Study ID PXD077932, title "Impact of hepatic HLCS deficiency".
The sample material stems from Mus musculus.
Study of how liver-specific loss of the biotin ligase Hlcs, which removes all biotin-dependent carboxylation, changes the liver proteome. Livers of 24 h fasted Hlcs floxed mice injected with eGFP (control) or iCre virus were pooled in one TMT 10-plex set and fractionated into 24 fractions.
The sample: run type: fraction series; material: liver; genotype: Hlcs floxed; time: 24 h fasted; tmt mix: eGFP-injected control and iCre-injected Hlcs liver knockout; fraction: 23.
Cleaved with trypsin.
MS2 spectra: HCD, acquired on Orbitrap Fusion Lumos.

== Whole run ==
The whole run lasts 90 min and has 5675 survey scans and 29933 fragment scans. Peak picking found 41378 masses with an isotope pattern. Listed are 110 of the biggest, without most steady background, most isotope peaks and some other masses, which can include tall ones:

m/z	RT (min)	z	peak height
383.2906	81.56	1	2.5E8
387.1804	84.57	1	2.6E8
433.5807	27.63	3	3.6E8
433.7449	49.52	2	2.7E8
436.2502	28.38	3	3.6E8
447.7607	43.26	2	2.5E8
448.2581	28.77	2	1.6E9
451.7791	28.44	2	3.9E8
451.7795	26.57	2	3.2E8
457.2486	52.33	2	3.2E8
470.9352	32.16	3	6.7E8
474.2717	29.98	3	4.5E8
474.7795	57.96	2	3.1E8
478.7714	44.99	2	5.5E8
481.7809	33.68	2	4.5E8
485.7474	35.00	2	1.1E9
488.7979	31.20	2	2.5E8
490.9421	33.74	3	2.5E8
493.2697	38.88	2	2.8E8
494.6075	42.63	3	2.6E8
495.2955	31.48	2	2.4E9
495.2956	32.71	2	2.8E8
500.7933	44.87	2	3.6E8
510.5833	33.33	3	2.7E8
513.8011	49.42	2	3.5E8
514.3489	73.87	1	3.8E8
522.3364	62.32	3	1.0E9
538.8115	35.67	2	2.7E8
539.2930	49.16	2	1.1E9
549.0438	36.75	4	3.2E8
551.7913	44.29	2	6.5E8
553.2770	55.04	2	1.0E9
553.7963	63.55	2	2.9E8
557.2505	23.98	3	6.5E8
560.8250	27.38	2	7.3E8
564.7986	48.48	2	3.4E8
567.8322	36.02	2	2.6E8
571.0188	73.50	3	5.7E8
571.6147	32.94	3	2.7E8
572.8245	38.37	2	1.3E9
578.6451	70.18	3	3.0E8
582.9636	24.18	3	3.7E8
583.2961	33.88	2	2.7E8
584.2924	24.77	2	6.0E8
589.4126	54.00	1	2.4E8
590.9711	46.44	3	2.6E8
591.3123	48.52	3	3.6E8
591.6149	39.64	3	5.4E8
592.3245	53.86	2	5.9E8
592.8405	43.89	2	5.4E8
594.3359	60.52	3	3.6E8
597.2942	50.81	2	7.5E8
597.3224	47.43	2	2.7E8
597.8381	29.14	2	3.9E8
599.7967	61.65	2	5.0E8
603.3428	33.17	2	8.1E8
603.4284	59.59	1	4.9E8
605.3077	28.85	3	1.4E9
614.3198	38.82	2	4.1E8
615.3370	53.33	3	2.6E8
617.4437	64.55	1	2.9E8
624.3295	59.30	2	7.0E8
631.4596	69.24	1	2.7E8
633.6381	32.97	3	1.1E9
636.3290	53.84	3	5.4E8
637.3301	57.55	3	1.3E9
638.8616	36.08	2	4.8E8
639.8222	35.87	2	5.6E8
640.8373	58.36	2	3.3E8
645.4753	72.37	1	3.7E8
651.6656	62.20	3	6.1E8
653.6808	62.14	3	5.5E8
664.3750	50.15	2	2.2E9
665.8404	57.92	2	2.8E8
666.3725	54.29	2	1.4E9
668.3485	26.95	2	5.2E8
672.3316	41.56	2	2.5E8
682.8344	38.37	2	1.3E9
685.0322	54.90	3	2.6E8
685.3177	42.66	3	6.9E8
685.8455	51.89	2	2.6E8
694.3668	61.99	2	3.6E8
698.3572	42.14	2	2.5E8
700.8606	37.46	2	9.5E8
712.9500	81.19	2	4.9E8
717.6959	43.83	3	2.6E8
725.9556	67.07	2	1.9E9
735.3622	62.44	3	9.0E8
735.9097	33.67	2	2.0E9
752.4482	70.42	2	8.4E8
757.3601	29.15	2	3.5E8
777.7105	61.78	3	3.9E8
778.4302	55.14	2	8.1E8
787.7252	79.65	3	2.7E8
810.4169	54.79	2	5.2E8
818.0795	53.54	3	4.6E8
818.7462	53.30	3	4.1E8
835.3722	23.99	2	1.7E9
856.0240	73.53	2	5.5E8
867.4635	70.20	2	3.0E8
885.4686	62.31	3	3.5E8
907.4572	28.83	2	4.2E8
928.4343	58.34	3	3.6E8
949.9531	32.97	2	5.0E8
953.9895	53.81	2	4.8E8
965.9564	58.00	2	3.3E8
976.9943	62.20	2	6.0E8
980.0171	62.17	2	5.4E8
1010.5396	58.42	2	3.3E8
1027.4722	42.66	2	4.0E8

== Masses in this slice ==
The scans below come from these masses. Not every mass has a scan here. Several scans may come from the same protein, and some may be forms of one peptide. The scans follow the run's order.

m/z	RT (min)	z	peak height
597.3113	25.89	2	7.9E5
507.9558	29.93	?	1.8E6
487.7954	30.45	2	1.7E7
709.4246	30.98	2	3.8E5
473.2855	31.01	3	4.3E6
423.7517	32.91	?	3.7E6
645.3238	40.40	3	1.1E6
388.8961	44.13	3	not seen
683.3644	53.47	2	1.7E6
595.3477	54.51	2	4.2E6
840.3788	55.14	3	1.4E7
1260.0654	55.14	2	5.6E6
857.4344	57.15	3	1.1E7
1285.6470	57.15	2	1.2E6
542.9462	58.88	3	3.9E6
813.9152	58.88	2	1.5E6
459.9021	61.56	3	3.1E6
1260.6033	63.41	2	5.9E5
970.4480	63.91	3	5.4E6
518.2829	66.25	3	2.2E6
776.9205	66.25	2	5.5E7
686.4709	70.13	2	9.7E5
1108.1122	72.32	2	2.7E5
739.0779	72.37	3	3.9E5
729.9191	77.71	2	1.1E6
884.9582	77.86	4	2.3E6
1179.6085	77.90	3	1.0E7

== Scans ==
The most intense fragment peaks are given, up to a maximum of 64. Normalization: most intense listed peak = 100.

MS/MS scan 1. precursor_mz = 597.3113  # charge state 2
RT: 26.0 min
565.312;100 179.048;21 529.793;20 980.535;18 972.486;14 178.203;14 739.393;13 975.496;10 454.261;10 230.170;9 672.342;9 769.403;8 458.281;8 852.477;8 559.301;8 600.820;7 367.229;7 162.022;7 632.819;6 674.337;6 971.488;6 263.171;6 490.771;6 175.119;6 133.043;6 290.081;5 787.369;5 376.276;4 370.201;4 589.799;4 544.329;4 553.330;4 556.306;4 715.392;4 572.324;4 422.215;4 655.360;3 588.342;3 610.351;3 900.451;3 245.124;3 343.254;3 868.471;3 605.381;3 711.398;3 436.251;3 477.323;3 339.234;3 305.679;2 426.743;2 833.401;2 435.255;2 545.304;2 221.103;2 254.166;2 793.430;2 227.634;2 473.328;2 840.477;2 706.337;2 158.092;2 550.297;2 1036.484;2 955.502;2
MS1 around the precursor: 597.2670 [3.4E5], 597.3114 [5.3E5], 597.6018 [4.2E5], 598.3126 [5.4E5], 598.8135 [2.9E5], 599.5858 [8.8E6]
Shortlist:
1. [TMT6plex]-LDNM[Oxidation]NVSR (good)
Peak identities: {"158.09": "y1-NH3", "175.12": "y1", "230.17": "whole tag", "245.12": "y2-NH3", "343.25": "b1", "458.28": "b2", "544.33": "a3", "565.31": "precursor-CH4SO^2+", "572.32": "b3", "655.36": "b4-CH4SO", "672.34": "y6-CH4SO", "769.40": "b5-CH4SO", "787.37": "y7-CH4SO", "833.40": "b5", "868.47": "b6-CH4SO", "955.50": "b7-CH4SO"}

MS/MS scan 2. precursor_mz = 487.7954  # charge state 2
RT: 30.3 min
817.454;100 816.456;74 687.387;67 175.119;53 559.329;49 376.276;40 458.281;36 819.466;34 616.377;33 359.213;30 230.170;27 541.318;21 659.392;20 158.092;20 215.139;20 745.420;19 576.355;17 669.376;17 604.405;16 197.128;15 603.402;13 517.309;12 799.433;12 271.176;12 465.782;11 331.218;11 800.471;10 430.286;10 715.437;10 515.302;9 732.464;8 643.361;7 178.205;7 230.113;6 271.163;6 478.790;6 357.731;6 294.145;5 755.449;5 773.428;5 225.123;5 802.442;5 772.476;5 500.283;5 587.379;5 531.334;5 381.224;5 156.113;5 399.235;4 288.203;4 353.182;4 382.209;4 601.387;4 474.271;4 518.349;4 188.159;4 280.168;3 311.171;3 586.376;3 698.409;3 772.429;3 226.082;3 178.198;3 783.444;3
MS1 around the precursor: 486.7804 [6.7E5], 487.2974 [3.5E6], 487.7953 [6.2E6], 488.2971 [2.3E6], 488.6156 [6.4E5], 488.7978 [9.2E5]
Shortlist:
1. [TMT6plex]-EVTGALR (good)
Peak identities: {"158.09": "y1-NH3", "175.12": "y1", "230.11": "TGA internal", "230.17": "whole tag", "271.18": "y2-NH3", "288.20": "y2", "331.22": "a1", "359.21": "b1", "399.24": "y4-NH3", "430.29": "a2", "458.28": "b2", "478.79": "precursor-H2O^2+", "500.28": "y5-NH3", "517.31": "y5", "531.33": "a3", "541.32": "b3-H2O", "559.33": "b3", "616.38": "y6", "659.39": "a5", "669.38": "b5-H2O", "687.39": "b5", "772.48": "a6", "800.47": "b6"}

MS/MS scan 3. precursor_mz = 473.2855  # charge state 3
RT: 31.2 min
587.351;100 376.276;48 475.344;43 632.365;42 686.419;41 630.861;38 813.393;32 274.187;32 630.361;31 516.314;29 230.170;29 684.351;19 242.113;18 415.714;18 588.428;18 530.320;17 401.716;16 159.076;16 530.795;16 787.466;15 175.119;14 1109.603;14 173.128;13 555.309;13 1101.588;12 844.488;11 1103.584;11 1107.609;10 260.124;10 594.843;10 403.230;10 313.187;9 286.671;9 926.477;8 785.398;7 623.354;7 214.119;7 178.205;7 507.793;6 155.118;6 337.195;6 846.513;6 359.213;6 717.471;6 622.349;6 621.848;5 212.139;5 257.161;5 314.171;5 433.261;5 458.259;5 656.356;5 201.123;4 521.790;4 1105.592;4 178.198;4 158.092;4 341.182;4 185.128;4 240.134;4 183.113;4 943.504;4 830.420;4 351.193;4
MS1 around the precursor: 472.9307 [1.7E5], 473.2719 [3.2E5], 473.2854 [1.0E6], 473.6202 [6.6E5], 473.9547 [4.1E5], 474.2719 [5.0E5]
Shortlist:
1. [TMT6plex]-EGREEIVK[TMT6plex] (firm)
Peak identities: {"230.17": "whole tag", "286.67": "b3^2+", "351.19": "b4^2+", "359.21": "b1", "376.28": "y1", "415.71": "b5^2+", "475.34": "y2", "521.79": "b7^2+", "530.32": "y7^2+", "555.31": "b3-NH3", "588.43": "y3", "684.35": "b4-NH3", "717.47": "y4", "813.39": "b5-NH3", "830.42": "b5", "846.51": "y5", "926.48": "b6-NH3", "943.50": "b6"}

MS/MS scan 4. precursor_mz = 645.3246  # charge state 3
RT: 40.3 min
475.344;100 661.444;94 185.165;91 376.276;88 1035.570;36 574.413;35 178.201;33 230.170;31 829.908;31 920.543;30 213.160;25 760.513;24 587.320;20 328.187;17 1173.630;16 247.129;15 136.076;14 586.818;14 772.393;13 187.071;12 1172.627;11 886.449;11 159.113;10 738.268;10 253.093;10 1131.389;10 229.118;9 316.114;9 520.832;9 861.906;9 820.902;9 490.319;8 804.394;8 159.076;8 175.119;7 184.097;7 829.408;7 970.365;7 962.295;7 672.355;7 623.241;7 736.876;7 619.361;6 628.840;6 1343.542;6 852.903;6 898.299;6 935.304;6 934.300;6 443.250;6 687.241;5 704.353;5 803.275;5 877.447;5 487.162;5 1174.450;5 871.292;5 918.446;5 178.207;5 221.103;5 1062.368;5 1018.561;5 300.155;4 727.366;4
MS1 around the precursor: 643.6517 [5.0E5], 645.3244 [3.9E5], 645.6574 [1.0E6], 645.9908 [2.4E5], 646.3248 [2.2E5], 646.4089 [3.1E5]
Shortlist:
1. VLDAESM[Oxidation]HDC[Carbamidomethyl]VSVVK[TMT6plex] (firm)
Peak identities: {"159.08": "DA-CO internal", "185.17": "a2", "187.07": "DA internal", "213.16": "b2", "229.12": "LD internal", "230.17": "whole tag", "253.09": "HD internal", "300.16": "LDA internal", "316.11": "DAE internal", "328.19": "b3", "376.28": "y1", "475.34": "y2", "487.16": "SM[Oxidation]HD internal", "574.41": "y3", "586.82": "y8^2+", "661.44": "y4", "760.51": "y5", "920.54": "y6", "1035.57": "y7", "1172.63": "y8", "1173.63": "y8 13C", "1174.45": "b10"}

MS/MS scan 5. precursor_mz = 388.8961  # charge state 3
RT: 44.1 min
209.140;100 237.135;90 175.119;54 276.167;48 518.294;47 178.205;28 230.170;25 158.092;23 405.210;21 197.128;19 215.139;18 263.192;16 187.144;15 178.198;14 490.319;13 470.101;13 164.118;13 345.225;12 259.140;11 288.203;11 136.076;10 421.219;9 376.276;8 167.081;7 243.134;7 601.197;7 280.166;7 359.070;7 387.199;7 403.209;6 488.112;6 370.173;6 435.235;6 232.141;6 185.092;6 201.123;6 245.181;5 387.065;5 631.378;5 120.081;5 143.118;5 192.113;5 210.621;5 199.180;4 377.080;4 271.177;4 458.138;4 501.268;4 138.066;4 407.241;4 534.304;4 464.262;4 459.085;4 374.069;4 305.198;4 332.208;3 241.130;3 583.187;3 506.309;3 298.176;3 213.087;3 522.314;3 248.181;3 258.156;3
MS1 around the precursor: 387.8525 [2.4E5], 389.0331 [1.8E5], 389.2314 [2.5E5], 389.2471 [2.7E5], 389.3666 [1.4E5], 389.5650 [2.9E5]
Shortlist:
1. HVPSLILETR (firm)
Peak identities: {"158.09": "y1-NH3", "167.08": "PS-H2O internal", "175.12": "y1", "185.09": "PS internal", "197.13": "VP internal", "201.12": "SL internal", "209.14": "a2", "215.14": "LE-CO internal", "237.14": "b2", "243.13": "LE internal", "258.16": "y2-H2O", "259.14": "y2-NH3", "276.17": "y2", "280.17": "PSL-H2O internal", "298.18": "PSL internal", "387.20": "y3-H2O", "403.21": "b4-H2O", "405.21": "y3", "407.24": "y7-H2O^2+", "421.22": "b4", "501.27": "y4-NH3", "506.31": "a5", "518.29": "y4", "534.30": "b5", "631.38": "y5"}

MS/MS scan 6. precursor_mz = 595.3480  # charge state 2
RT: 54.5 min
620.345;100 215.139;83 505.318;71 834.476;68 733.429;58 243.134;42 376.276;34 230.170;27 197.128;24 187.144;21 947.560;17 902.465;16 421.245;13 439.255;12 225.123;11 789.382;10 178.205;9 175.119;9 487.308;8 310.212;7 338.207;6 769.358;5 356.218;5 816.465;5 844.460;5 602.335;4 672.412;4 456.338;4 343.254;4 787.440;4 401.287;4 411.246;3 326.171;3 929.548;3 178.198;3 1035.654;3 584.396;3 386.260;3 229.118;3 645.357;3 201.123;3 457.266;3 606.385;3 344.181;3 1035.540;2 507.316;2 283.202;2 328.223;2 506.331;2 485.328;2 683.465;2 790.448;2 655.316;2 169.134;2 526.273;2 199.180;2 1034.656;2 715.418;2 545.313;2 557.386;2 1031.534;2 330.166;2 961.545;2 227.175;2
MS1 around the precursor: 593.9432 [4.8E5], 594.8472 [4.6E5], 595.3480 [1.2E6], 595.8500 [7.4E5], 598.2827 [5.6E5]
Shortlist:
1. ELLTLDEK[TMT6plex] (firm)
Peak identities: {"199.18": "LL-CO internal", "201.12": "LD-CO internal", "215.14": "a2", "225.12": "b2-H2O", "227.18": "LL internal", "229.12": "LD internal", "230.17": "whole tag", "243.13": "b2", "328.22": "a3", "330.17": "TLD internal", "338.21": "b3-H2O", "356.22": "b3", "376.28": "y1", "439.26": "b4-H2O", "457.27": "b4", "487.31": "y2-H2O", "505.32": "y2", "602.34": "y3-H2O", "620.35": "y3", "715.42": "y4-H2O", "733.43": "y4", "816.47": "y5-H2O", "834.48": "y5", "929.55": "y6-H2O", "947.56": "y6"}

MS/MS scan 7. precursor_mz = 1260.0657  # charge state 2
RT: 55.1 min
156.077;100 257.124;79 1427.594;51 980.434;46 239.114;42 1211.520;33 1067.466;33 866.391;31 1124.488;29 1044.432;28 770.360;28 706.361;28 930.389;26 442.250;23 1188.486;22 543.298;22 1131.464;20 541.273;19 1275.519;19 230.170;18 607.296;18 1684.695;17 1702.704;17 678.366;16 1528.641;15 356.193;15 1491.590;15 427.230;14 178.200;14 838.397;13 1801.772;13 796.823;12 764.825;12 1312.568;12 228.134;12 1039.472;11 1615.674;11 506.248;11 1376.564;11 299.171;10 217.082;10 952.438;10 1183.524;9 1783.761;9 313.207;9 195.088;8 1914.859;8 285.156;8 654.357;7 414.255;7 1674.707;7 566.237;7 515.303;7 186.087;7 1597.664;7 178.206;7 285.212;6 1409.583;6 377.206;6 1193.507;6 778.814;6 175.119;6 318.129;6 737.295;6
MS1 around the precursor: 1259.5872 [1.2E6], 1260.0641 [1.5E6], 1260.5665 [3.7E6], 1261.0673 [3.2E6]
Shortlist:
1. [TMT6plex]-M[Oxidation]ETYC[Carbamidomethyl]NSGSTDTSSVINAVTH (firm)
Peak identities: {"156.08": "y1", "186.09": "NA internal", "217.08": "TD internal", "228.13": "IN internal", "230.17": "whole tag", "239.11": "y2-H2O", "257.12": "y2", "285.16": "NAV internal", "299.17": "INA internal", "318.13": "TDT internal", "356.19": "y3", "377.21": "b1", "427.23": "y4", "442.25": "b2-CH4SO", "506.25": "b2", "541.27": "y5", "543.30": "b3-CH4SO", "607.30": "b3", "654.36": "y6", "706.36": "b4-CH4SO", "770.36": "b4", "866.39": "y17-H2O^2+", "930.39": "b5", "980.43": "b6-CH4SO", "1044.43": "b6", "1067.47": "b7-CH4SO", "1124.49": "b8-CH4SO", "1131.46": "b7", "1188.49": "b8", "1211.52": "b9-CH4SO", "1275.52": "b9", "1312.57": "b10-CH4SO", "1376.56": "b10", "1427.59": "b11-CH4SO", "1491.59": "b11", "1528.64": "b12-CH4SO", "1615.67": "b13-CH4SO", "1702.70": "b14-CH4SO", "1801.77": "b15-CH4SO", "1914.86": "b16-CH4SO"}

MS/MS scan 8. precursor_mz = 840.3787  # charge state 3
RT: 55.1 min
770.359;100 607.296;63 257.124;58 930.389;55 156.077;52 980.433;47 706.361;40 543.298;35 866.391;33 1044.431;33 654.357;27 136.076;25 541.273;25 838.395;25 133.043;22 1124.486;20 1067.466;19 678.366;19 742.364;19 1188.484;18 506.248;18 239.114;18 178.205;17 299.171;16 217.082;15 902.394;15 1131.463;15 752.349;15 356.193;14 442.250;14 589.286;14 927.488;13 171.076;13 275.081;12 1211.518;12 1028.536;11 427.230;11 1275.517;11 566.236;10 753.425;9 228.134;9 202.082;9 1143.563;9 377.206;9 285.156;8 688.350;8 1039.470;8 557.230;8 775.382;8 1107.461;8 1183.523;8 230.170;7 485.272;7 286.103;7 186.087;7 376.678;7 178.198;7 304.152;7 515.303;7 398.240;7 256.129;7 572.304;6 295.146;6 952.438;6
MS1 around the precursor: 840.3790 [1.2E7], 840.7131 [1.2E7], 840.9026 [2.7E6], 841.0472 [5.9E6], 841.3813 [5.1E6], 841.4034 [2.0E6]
Same neutral mass as scan 7, at another charge and at about the same time. Shared peaks include that scan's b8, b9, y1, y2, y3, y4, y5 and y6.
Shortlist:
1. [TMT6plex]-M[Oxidation]ETYC[Carbamidomethyl]NSGSTDTSSVINAVTH (firm)
Peak identities: {"133.04": "Imm-C(cam)", "136.08": "Imm-Y", "156.08": "y1", "186.09": "NA internal", "202.08": "NS internal", "217.08": "TD internal", "228.13": "IN internal", "230.17": "whole tag", "239.11": "y2-H2O", "257.12": "y2", "275.08": "C[Carbamidomethyl]N internal", "285.16": "NAV internal", "299.17": "INA internal", "356.19": "y3", "377.21": "b1", "398.24": "VINA internal", "427.23": "y4", "442.25": "b2-CH4SO", "506.25": "b2", "541.27": "y5", "543.30": "b3-CH4SO", "589.29": "b3-H2O", "607.30": "b3", "654.36": "y6", "706.36": "b4-CH4SO", "742.36": "a4", "752.35": "b4-H2O", "753.43": "y7", "770.36": "b4", "866.39": "y17-H2O^2+", "902.39": "a5", "927.49": "y9", "930.39": "b5", "980.43": "b6-CH4SO", "1028.54": "y10", "1044.43": "b6", "1067.47": "b7-CH4SO", "1124.49": "b8-CH4SO", "1131.46": "b7", "1143.56": "y11", "1188.48": "b8", "1211.52": "b9-CH4SO", "1275.52": "b9"}

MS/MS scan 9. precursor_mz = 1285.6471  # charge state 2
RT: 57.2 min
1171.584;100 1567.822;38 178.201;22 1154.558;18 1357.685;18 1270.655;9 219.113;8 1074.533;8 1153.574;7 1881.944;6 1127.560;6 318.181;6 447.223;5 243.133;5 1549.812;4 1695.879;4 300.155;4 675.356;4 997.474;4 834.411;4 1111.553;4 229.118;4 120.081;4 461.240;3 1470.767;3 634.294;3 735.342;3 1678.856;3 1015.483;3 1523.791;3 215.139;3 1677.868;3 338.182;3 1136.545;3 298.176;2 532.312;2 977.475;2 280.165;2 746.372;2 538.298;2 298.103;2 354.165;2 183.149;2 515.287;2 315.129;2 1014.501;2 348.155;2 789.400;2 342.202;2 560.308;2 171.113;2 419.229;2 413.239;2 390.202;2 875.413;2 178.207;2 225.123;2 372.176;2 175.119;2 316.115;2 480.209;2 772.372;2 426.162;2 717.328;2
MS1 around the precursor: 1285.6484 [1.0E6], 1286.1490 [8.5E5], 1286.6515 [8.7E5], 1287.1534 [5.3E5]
Shortlist:
1. FAVELEGEQPISVPPSTNHTVYR (firm)
Peak identities: {"120.08": "Imm-F", "171.11": "AV internal", "175.12": "y1", "215.14": "EL-CO internal", "219.11": "b2", "225.12": "EL-H2O internal", "229.12": "VE internal", "243.13": "EL internal", "280.17": "PIS-H2O internal", "298.10": "EGE-H2O internal", "298.18": "PIS internal", "300.16": "AVE internal", "315.13": "GEQ internal", "316.12": "EGE internal", "318.18": "b3", "338.18": "y2", "342.20": "VEL internal", "354.17": "ELE-H2O internal", "372.18": "ELE internal", "413.24": "AVEL internal", "419.23": "a4", "447.22": "b4", "532.31": "a5", "538.30": "y4", "560.31": "b5", "634.29": "PPSTNH internal", "675.36": "y5", "746.37": "b7", "772.37": "y6-NH3", "789.40": "y6", "875.41": "b8", "977.48": "y8", "1074.53": "y9", "1153.57": "y10-H2O", "1154.56": "y10-NH3", "1171.58": "y10", "1270.66": "y11", "1357.69": "y12", "1470.77": "y13", "1549.81": "y14-H2O", "1567.82": "y14", "1677.87": "y15-H2O", "1678.86": "y15-NH3", "1695.88": "y15", "1881.94": "y17"}

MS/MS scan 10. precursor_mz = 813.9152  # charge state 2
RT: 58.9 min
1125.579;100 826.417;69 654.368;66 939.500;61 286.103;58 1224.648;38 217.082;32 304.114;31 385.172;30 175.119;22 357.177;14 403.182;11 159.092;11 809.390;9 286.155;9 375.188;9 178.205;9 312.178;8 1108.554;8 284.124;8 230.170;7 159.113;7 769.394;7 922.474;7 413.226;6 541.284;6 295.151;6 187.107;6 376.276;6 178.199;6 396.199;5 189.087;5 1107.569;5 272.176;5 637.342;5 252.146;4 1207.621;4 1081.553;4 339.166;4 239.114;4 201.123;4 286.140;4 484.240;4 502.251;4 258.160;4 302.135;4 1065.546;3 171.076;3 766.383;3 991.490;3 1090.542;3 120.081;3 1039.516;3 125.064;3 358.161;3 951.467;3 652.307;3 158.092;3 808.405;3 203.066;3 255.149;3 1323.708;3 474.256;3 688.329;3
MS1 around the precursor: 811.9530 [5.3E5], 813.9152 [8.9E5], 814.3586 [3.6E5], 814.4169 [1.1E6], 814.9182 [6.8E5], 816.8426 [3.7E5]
Shortlist:
1. TDSVVWLGDLQTHR (firm)
Peak identities: {"158.09": "y1-NH3", "159.09": "Imm-W", "159.11": "SV-CO internal", "175.12": "y1", "187.11": "SV internal", "189.09": "a2", "203.07": "DS internal", "217.08": "b2", "239.11": "TH internal", "258.16": "VW-CO internal", "284.12": "DSV-H2O internal", "286.10": "b3-H2O", "286.14": "LGD internal", "286.16": "VW internal", "295.15": "y2-NH3", "302.14": "DSV internal", "304.11": "b3", "312.18": "y2", "357.18": "DLQ internal", "375.19": "a4", "385.17": "b4-H2O", "396.20": "y3-NH3", "403.18": "b4", "413.23": "y3", "474.26": "a5", "484.24": "b5-H2O", "502.25": "b5", "541.28": "y4", "637.34": "y5-NH3", "654.37": "y5", "688.33": "b6", "769.39": "y6", "808.41": "y7-H2O", "809.39": "y7-NH3", "826.42": "y7", "922.47": "y8-NH3", "939.50": "y8", "1107.57": "y9-H2O", "1108.55": "y9-NH3", "1125.58": "y9", "1207.62": "y10-NH3", "1224.65": "y10", "1323.71": "y11"}

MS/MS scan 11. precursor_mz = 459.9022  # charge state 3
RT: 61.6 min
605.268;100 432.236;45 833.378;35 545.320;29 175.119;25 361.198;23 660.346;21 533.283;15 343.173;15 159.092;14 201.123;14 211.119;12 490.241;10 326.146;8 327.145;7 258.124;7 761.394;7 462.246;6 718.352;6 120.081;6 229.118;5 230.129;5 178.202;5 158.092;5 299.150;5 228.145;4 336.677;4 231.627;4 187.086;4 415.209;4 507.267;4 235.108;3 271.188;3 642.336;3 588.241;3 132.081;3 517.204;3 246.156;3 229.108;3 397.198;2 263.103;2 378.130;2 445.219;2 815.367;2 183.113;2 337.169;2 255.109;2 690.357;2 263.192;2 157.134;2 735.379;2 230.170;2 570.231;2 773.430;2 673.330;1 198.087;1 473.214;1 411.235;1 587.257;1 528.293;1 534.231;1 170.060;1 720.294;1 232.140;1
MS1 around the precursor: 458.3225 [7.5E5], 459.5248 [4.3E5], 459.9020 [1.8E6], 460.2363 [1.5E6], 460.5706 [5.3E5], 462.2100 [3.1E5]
Shortlist: no reliable match

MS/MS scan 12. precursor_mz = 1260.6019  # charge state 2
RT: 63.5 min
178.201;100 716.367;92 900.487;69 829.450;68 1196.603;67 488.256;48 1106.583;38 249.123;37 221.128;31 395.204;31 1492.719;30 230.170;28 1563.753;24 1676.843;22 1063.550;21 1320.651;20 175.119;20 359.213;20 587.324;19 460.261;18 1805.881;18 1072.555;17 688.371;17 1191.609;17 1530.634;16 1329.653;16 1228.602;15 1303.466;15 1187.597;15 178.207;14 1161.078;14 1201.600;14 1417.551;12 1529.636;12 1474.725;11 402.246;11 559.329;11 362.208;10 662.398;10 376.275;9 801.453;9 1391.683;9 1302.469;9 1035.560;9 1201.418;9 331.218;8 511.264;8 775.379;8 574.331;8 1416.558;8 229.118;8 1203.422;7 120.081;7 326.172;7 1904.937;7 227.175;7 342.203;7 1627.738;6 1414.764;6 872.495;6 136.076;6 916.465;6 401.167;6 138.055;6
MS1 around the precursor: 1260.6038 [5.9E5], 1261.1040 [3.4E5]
Shortlist:
1. [TMT6plex]-EEVELAYQEAM[Oxidation]FNM[Oxidation]ATLNR (firm)
Peak identities: {"120.08": "Imm-F", "136.08": "Imm-Y", "175.12": "y1", "230.17": "whole tag", "331.22": "a1", "342.20": "VEL internal", "359.21": "b1", "402.25": "y3", "460.26": "a2", "488.26": "b2", "559.33": "a3", "574.33": "y5", "587.32": "b3", "688.37": "a4", "716.37": "b4", "801.45": "a5", "829.45": "b5", "872.50": "a6", "900.49": "b6", "1035.56": "a7", "1063.55": "b7", "1191.61": "b8", "1228.60": "precursor-CH4SO^2+", "1320.65": "b9", "1391.68": "b10", "1474.73": "b11-CH4SO"}

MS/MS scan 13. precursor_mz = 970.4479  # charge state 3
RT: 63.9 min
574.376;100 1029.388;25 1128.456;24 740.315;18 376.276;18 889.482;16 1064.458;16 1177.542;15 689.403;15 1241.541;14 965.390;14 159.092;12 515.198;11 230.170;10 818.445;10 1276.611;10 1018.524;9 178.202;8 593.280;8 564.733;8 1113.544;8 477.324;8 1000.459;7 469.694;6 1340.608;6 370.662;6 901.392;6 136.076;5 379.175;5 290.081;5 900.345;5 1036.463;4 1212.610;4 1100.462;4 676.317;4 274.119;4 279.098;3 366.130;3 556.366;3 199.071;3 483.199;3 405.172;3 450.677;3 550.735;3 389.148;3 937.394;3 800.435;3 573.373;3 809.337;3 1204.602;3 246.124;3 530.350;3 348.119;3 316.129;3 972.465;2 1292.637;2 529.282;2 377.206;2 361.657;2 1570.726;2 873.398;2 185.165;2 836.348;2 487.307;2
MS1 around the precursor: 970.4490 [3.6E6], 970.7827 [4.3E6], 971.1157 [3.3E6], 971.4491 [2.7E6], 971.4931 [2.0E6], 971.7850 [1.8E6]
Shortlist:
1. [TMT6plex]-M[Oxidation]SEM[Oxidation]C[Carbamidomethyl]EVLVYDSWEAEDPTK[TMT6plex] (firm)
Peak identities: {"136.08": "Imm-Y", "159.09": "Imm-W", "230.17": "whole tag", "246.12": "SW-CO internal", "274.12": "SW internal", "279.10": "YD internal", "290.08": "C[Carbamidomethyl]E internal", "316.13": "WE internal", "348.12": "YDS-H2O internal", "366.13": "YDS internal", "376.28": "y1", "377.21": "b1", "389.15": "C[Carbamidomethyl]EV internal", "477.32": "y2", "529.28": "b3-CH4SO", "556.37": "y3-H2O", "574.38": "y3", "593.28": "b3", "676.32": "b4-CH4SO", "689.40": "y4", "740.32": "b4", "800.44": "y5-H2O", "818.45": "y5", "836.35": "b5-CH4SO", "889.48": "y6", "900.35": "b5", "965.39": "b6-CH4SO", "1018.52": "y7", "1029.39": "b6", "1064.46": "b7-CH4SO", "1100.46": "a7", "1128.46": "b7", "1177.54": "b8-CH4SO", "1204.60": "y8", "1241.54": "b8", "1276.61": "b9-CH4SO", "1340.61": "b9"}

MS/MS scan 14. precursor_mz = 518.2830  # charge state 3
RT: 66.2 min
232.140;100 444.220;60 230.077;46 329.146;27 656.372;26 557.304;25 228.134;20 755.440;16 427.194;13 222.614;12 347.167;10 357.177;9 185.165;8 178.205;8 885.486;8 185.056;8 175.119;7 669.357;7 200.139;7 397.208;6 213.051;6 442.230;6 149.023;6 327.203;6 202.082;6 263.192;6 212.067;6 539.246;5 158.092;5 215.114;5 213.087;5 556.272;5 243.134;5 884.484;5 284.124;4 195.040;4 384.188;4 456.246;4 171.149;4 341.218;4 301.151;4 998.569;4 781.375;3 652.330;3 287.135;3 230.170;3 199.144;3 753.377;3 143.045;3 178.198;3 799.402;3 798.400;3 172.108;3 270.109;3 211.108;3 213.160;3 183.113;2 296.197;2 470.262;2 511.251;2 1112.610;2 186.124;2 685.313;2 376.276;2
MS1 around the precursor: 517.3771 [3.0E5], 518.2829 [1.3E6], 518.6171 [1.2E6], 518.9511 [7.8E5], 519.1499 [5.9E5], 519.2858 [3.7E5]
Shortlist:
1. DNVINLEVVLPDGR (firm)
Peak identities: {"158.09": "y1-NH3", "171.15": "VV-CO internal", "175.12": "y1", "185.17": "VI-CO internal", "199.14": "VV internal", "200.14": "IN-CO internal", "202.08": "a2", "212.07": "b2-H2O", "213.05": "b2-NH3", "213.09": "PD internal", "213.16": "VI internal", "215.11": "y2-NH3", "222.61": "y4^2+", "228.13": "IN internal", "230.08": "b2", "232.14": "y2", "243.13": "LE internal", "270.11": "PDG internal", "301.15": "a3", "327.20": "NVI internal", "329.15": "b3", "341.22": "INL internal", "347.17": "y3", "357.18": "NLE internal", "427.19": "y4-NH3", "442.23": "b4", "444.22": "y4", "456.25": "NLEV internal", "470.26": "INLE internal", "539.25": "b5-NH3", "556.27": "b5", "557.30": "y5", "652.33": "b6-NH3", "656.37": "y6", "669.36": "b6", "755.44": "y7", "781.38": "b7-NH3", "798.40": "b7", "799.40": "b7 13C", "884.48": "y8"}

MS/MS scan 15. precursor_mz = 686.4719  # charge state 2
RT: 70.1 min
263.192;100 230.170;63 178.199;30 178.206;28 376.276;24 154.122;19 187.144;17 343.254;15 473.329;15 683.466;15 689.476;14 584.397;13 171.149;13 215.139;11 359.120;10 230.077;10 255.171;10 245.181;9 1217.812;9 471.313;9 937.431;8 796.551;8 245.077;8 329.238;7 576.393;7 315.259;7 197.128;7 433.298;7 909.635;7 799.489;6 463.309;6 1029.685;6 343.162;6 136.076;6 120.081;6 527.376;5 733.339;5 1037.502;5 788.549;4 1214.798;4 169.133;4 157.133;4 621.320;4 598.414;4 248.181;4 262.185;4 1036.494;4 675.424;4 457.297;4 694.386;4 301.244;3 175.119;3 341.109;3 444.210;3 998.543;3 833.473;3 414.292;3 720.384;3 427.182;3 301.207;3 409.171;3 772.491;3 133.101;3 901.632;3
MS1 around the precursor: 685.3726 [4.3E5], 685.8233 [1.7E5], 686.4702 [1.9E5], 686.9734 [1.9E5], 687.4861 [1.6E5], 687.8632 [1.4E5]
Shortlist:
1. [TMT6plex]-LQLVLLSK[TMT6plex] (firm)
Peak identities: {"230.17": "whole tag", "315.26": "a1", "343.25": "b1", "376.28": "y1", "463.31": "y2", "471.31": "b2", "576.39": "y3", "584.40": "b3", "683.47": "b4", "689.48": "y4", "788.55": "y5", "796.55": "b5", "901.63": "y6", "909.64": "b6", "1029.69": "y7"}

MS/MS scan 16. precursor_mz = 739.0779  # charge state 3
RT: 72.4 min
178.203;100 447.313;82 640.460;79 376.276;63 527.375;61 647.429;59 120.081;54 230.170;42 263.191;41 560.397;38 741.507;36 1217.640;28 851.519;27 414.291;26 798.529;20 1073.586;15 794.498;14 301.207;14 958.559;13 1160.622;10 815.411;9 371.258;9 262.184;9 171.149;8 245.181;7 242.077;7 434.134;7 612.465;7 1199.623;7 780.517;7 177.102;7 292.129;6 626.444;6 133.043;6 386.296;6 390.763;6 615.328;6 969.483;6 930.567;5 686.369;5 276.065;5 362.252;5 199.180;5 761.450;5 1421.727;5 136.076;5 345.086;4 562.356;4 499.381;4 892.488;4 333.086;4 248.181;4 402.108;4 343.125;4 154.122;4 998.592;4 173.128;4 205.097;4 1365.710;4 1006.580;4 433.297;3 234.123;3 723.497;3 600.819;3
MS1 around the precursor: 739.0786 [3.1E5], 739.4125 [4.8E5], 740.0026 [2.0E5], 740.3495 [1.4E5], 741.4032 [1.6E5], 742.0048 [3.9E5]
Shortlist:
1. [TMT6plex]-AILITGC[Carbamidomethyl]DSGFGFSLAK[TMT6plex] (firm)
Peak identities: {"120.08": "Imm-F", "133.04": "Imm-C(cam)", "177.10": "GF-CO internal", "205.10": "GF internal", "230.17": "whole tag", "276.07": "C[Carbamidomethyl]D internal", "292.13": "SGF internal", "301.21": "b1", "333.09": "GC[Carbamidomethyl]D internal", "376.28": "y1", "386.30": "a2", "414.29": "b2", "434.13": "TGC[Carbamidomethyl]D internal", "447.31": "y2", "499.38": "a3", "527.38": "b3", "560.40": "y3", "612.47": "a4", "640.46": "b4", "647.43": "y4", "723.50": "b5-H2O", "741.51": "b5", "780.52": "b6-H2O", "794.50": "y5", "798.53": "b6", "851.52": "y6", "930.57": "a7", "958.56": "b7", "998.59": "y7", "1073.59": "b8", "1160.62": "b9", "1199.62": "b10-H2O", "1217.64": "b10", "1421.73": "b12"}

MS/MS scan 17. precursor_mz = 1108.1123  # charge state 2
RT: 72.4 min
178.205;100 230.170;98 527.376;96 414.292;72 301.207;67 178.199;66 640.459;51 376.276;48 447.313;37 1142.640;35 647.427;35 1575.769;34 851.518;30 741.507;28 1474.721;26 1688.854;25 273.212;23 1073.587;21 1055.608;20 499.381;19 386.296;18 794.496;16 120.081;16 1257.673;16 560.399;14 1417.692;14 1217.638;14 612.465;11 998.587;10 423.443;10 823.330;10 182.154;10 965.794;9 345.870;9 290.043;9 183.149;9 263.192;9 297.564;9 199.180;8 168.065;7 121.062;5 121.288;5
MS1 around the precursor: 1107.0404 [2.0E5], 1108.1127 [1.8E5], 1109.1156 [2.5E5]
The same neutral mass as scan 16, in a different charge state and at about the same time. Recurring here: that scan's b10, y1, y2, y3, y4, y5, y6 and y7.
Shortlist:
1. [TMT6plex]-AILITGC[Carbamidomethyl]DSGFGFSLAK[TMT6plex] (firm)
Peak identities: {"120.08": "Imm-F", "230.17": "whole tag", "273.21": "a1", "301.21": "b1", "376.28": "y1", "386.30": "a2", "414.29": "b2", "447.31": "y2", "499.38": "a3", "527.38": "b3", "560.40": "y3", "612.47": "a4", "640.46": "b4", "647.43": "y4", "741.51": "b5", "794.50": "y5", "851.52": "y6", "998.59": "y7", "1055.61": "y8", "1073.59": "b8", "1142.64": "y9", "1217.64": "b10", "1257.67": "y10", "1417.69": "y11", "1474.72": "y12", "1575.77": "y13", "1688.85": "y14"}

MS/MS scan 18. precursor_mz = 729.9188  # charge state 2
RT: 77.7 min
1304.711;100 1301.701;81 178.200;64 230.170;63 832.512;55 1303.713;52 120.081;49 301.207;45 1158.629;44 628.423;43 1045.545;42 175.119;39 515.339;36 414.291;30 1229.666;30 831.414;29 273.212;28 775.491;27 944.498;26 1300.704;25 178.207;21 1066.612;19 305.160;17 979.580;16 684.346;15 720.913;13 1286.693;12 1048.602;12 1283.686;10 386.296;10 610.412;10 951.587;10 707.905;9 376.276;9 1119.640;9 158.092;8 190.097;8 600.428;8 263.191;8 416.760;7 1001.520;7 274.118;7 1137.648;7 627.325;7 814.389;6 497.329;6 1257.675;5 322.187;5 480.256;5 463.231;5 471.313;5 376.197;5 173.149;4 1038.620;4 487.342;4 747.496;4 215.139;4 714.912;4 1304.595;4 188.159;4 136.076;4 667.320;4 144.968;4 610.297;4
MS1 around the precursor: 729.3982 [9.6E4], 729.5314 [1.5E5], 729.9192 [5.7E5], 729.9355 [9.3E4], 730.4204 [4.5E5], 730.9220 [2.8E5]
Shortlist:
1. [TMT6plex]-ALTLFGFSAFR (firm)
Peak identities: {"120.08": "Imm-F", "158.09": "y1-NH3", "175.12": "y1", "215.14": "LT internal", "230.17": "whole tag", "273.21": "a1", "301.21": "b1", "305.16": "y2-NH3", "322.19": "y2", "376.20": "y3-NH3", "386.30": "a2", "414.29": "b2", "463.23": "y4-NH3", "480.26": "y4", "487.34": "a3", "497.33": "b3-H2O", "515.34": "b3", "600.43": "a4", "610.30": "y5-NH3", "610.41": "b4-H2O", "627.33": "y5", "628.42": "b4", "667.32": "y6-NH3", "684.35": "y6", "720.91": "precursor-H2O^2+", "747.50": "a5", "775.49": "b5", "814.39": "y7-NH3", "831.41": "y7", "832.51": "b6", "944.50": "y8", "951.59": "a7", "979.58": "b7", "1038.62": "a8", "1045.55": "y9", "1048.60": "b8-H2O", "1066.61": "b8", "1119.64": "b9-H2O", "1137.65": "b9", "1158.63": "y10"}

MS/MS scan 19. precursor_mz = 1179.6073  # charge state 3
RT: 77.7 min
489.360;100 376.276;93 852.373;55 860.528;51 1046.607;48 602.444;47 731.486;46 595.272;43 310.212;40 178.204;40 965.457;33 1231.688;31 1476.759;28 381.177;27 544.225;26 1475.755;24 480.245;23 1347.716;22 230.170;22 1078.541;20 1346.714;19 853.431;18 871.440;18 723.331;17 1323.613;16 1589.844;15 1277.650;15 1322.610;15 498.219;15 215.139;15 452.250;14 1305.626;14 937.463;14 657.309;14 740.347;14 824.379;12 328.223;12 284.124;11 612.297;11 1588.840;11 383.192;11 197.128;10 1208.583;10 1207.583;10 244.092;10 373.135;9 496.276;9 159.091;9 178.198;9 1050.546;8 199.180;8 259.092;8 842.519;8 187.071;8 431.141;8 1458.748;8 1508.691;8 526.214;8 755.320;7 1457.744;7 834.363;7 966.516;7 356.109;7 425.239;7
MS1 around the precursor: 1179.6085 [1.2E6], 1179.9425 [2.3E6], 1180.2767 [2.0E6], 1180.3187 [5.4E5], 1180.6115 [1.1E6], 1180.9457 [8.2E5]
Shortlist:
1. LTIIGEEDLPPGEVDQELIEDGQWEEILK[TMT6plex] (good)
Peak identities: {"159.09": "Imm-W", "187.07": "GE internal", "197.13": "b2-H2O", "215.14": "b2", "230.17": "whole tag", "244.09": "DQ internal", "259.09": "EE internal", "284.12": "PGE internal", "310.21": "b3-H2O", "328.22": "b3", "373.14": "DQE internal", "376.28": "y1", "381.18": "PPGE internal", "383.19": "PGEV internal", "431.14": "GEED internal", "480.25": "PPGEV internal", "489.36": "y2", "498.22": "PGEVD internal", "595.27": "PPGEVD internal", "602.44": "y3", "731.49": "y4", "842.52": "y5-H2O", "853.43": "b8-H2O", "860.53": "y5", "871.44": "b8", "966.52": "b9-H2O", "1046.61": "y6", "1231.69": "y8", "1346.71": "y9", "1347.72": "y9 13C", "1457.74": "y10-H2O", "1458.75": "y10-H2O 13C", "1475.76": "y10", "1476.76": "y10 13C", "1588.84": "y11", "1589.84": "y11 13C"}

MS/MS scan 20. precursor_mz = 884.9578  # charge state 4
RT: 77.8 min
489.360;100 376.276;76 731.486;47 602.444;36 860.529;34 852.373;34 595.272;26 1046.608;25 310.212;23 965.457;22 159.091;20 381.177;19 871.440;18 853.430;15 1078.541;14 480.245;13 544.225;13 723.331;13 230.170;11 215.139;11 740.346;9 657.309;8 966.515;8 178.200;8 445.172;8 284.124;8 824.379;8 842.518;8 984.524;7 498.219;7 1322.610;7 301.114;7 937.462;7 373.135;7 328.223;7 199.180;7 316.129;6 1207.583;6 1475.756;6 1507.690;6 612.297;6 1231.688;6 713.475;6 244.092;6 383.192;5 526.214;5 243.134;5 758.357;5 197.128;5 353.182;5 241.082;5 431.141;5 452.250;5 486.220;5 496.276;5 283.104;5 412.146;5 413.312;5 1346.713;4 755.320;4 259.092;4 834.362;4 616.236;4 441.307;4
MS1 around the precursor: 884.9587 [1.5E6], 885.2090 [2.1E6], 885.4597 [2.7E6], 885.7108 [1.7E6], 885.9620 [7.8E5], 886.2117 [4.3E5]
Same neutral mass as scan 19, in a different charge state and at about the same time. Shared peaks include that scan's y2, y3, y4, y5, y6, y8, y9 and y10.
Shortlist:
1. LTIIGEEDLPPGEVDQELIEDGQWEEILK[TMT6plex] (firm)
Peak identities: {"159.09": "Imm-W", "197.13": "b2-H2O", "215.14": "b2", "230.17": "whole tag", "241.08": "EE-H2O internal", "243.13": "EL internal", "244.09": "DQ internal", "259.09": "EE internal", "284.12": "PGE internal", "301.11": "DGQ internal", "310.21": "b3-H2O", "316.13": "WE internal", "328.22": "b3", "373.14": "DQE internal", "376.28": "y1", "381.18": "PPGE internal", "383.19": "PGEV internal", "413.31": "a4", "431.14": "GEED internal", "441.31": "b4", "445.17": "WEE internal", "480.25": "PPGEV internal", "486.22": "DQEL internal", "489.36": "y2", "498.22": "PGEVD internal", "595.27": "PPGEVD internal", "602.44": "y3", "713.48": "y4-H2O", "731.49": "y4", "842.52": "y5-H2O", "853.43": "b8-H2O", "860.53": "y5", "871.44": "b8", "966.52": "b9-H2O", "984.52": "b9", "1046.61": "y6", "1231.69": "y8", "1346.71": "y9", "1475.76": "y10"}

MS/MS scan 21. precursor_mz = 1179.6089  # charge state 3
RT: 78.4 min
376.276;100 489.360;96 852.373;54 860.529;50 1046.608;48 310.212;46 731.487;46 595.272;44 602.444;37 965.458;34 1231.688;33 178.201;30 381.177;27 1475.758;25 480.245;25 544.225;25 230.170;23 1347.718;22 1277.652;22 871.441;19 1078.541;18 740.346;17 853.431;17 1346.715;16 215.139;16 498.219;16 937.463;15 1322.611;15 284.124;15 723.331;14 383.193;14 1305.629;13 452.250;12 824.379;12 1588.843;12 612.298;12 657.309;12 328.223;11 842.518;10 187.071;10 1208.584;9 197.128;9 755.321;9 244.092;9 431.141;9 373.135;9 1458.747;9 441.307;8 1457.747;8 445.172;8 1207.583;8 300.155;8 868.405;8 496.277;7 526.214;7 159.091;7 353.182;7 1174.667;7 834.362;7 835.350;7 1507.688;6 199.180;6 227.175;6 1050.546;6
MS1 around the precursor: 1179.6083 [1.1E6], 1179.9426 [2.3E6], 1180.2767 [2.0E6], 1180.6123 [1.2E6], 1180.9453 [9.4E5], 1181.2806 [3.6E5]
The same neutral mass as scan 20, at another charge. The peaks in common include that scan's y2, y3, y4, y5, y6, y8, y9 and y10.
Shortlist:
1. LTIIGEEDLPPGEVDQELIEDGQWEEILK[TMT6plex] (firm)
Peak identities: {"159.09": "Imm-W", "187.07": "GE internal", "197.13": "b2-H2O", "199.18": "II-CO internal", "215.14": "b2", "227.18": "II internal", "230.17": "whole tag", "244.09": "DQ internal", "284.12": "PGE internal", "300.16": "IGE internal", "310.21": "b3-H2O", "328.22": "b3", "373.14": "DQE internal", "376.28": "y1", "381.18": "PPGE internal", "383.19": "PGEV internal", "431.14": "GEED internal", "441.31": "b4", "445.17": "WEE internal", "480.25": "PPGEV internal", "489.36": "y2", "498.22": "PGEVD internal", "595.27": "PPGEVD internal", "602.44": "y3", "731.49": "y4", "842.52": "y5-H2O", "853.43": "b8-H2O", "860.53": "y5", "871.44": "b8", "1046.61": "y6", "1174.67": "y7", "1231.69": "y8", "1346.72": "y9", "1347.72": "y9 13C", "1457.75": "y10-H2O", "1458.75": "y10-H2O 13C", "1475.76": "y10", "1588.84": "y11"}

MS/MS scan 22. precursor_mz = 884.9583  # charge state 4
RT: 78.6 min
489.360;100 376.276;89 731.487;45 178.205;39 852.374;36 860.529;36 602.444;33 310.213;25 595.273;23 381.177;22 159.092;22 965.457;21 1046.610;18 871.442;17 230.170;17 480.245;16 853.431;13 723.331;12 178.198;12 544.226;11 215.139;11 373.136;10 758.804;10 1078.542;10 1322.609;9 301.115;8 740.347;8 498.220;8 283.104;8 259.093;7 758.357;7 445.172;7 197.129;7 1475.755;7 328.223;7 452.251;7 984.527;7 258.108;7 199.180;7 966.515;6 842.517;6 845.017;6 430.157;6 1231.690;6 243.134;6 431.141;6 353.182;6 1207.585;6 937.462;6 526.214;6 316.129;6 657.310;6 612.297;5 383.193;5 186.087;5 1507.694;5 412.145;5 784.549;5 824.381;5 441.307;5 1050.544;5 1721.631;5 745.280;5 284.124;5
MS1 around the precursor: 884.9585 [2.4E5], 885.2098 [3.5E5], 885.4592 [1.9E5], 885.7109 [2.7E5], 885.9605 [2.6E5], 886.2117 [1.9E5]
The same neutral mass as scan 21, in a different charge state and at about the same time. The peaks in common include scan 21's y1, y2, y3, y4, y5, y6, y8 and y10.
Shortlist:
1. LTIIGEEDLPPGEVDQELIEDGQWEEILK[TMT6plex] (good)
Peak identities: {"159.09": "Imm-W", "186.09": "GQ internal", "197.13": "b2-H2O", "215.14": "b2", "230.17": "whole tag", "243.13": "EL internal", "258.11": "QE internal", "259.09": "EE internal", "284.12": "PGE internal", "301.12": "DGQ internal", "310.21": "b3-H2O", "316.13": "WE internal", "328.22": "b3", "373.14": "DQE internal", "376.28": "y1", "381.18": "PPGE internal", "383.19": "PGEV internal", "430.16": "EDGQ internal", "431.14": "GEED internal", "441.31": "b4", "445.17": "WEE internal", "480.25": "PPGEV internal", "489.36": "y2", "498.22": "PGEVD internal", "595.27": "PPGEVD internal", "602.44": "y3", "731.49": "y4", "842.52": "y5-H2O", "853.43": "b8-H2O", "860.53": "y5", "871.44": "b8", "966.52": "b9-H2O", "984.53": "b9", "1046.61": "y6", "1231.69": "y8", "1475.76": "y10"}

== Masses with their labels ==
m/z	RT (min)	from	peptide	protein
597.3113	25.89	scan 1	[TMT6plex]-LDNM[Oxidation]NVSR	Huwe1
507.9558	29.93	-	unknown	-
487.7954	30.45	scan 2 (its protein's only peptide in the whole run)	[TMT6plex]-EVTGALR	Or2ag19 (rests on one peptide)
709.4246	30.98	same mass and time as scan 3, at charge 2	[TMT6plex]-EGREEIVK[TMT6plex]	Aacs
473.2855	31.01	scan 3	[TMT6plex]-EGREEIVK[TMT6plex]	Aacs
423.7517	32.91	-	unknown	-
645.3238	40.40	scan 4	VLDAESM[Oxidation]HDC[Carbamidomethyl]VSVVK[TMT6plex]	Huwe1
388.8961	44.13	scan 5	HVPSLILETR	Aacs
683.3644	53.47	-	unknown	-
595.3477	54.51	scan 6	ELLTLDEK[TMT6plex]	Rps9
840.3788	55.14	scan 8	[TMT6plex]-M[Oxidation]ETYC[Carbamidomethyl]NSGSTDTSSVINAVTH	Bdh1
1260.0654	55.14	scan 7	[TMT6plex]-M[Oxidation]ETYC[Carbamidomethyl]NSGSTDTSSVINAVTH	Bdh1
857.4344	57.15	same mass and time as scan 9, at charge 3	FAVELEGEQPISVPPSTNHTVYR	Aldh4a1
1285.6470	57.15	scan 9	FAVELEGEQPISVPPSTNHTVYR	Aldh4a1
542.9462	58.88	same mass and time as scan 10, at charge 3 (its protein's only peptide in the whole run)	TDSVVWLGDLQTHR	Cd1d1 (rests on one peptide)
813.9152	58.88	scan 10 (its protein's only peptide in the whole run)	TDSVVWLGDLQTHR	Cd1d1 (rests on one peptide)
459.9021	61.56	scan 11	unknown	-
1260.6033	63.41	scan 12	[TMT6plex]-EEVELAYQEAM[Oxidation]FNM[Oxidation]ATLNR	Sephs2
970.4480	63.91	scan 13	[TMT6plex]-M[Oxidation]SEM[Oxidation]C[Carbamidomethyl]EVLVYDSWEAEDPTK[TMT6plex]	Ndufa10
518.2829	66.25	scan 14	DNVINLEVVLPDGR	Ldhd
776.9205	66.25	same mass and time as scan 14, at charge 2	DNVINLEVVLPDGR	Ldhd
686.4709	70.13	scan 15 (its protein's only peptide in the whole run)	[TMT6plex]-LQLVLLSK[TMT6plex]	Poglut3 (rests on one peptide)
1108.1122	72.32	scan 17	[TMT6plex]-AILITGC[Carbamidomethyl]DSGFGFSLAK[TMT6plex]	Bdh1
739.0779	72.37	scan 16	[TMT6plex]-AILITGC[Carbamidomethyl]DSGFGFSLAK[TMT6plex]	Bdh1
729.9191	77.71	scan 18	[TMT6plex]-ALTLFGFSAFR	Mtarc1
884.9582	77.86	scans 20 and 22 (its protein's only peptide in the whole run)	LTIIGEEDLPPGEVDQELIEDGQWEEILK[TMT6plex]	Bpnt1 (rests on one peptide)
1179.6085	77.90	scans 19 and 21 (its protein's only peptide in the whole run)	LTIIGEEDLPPGEVDQELIEDGQWEEILK[TMT6plex]	Bpnt1 (rests on one peptide)

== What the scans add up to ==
- Scans 1 and 4: 2 peptides of E3 ubiquitin-protein ligase HUWE1 (Huwe1, Q7TMY8). These scans cover residues 2657-2671 and 3396-3403 of its 4377 residues.
- Scans 3 and 5: 2 peptides of Acetoacetyl-CoA synthetase (Aacs, Q9D2R0). These scans cover residues 121-128 and 615-624 of its 672 residues.
- Scans 7, 8, 16 and 17: 2 peptides of D-beta-hydroxybutyrate dehydrogenase, mitochondrial (Bdh1, Q80XN0). These scans cover residues 57-73 and 284-304 of its 343 residues.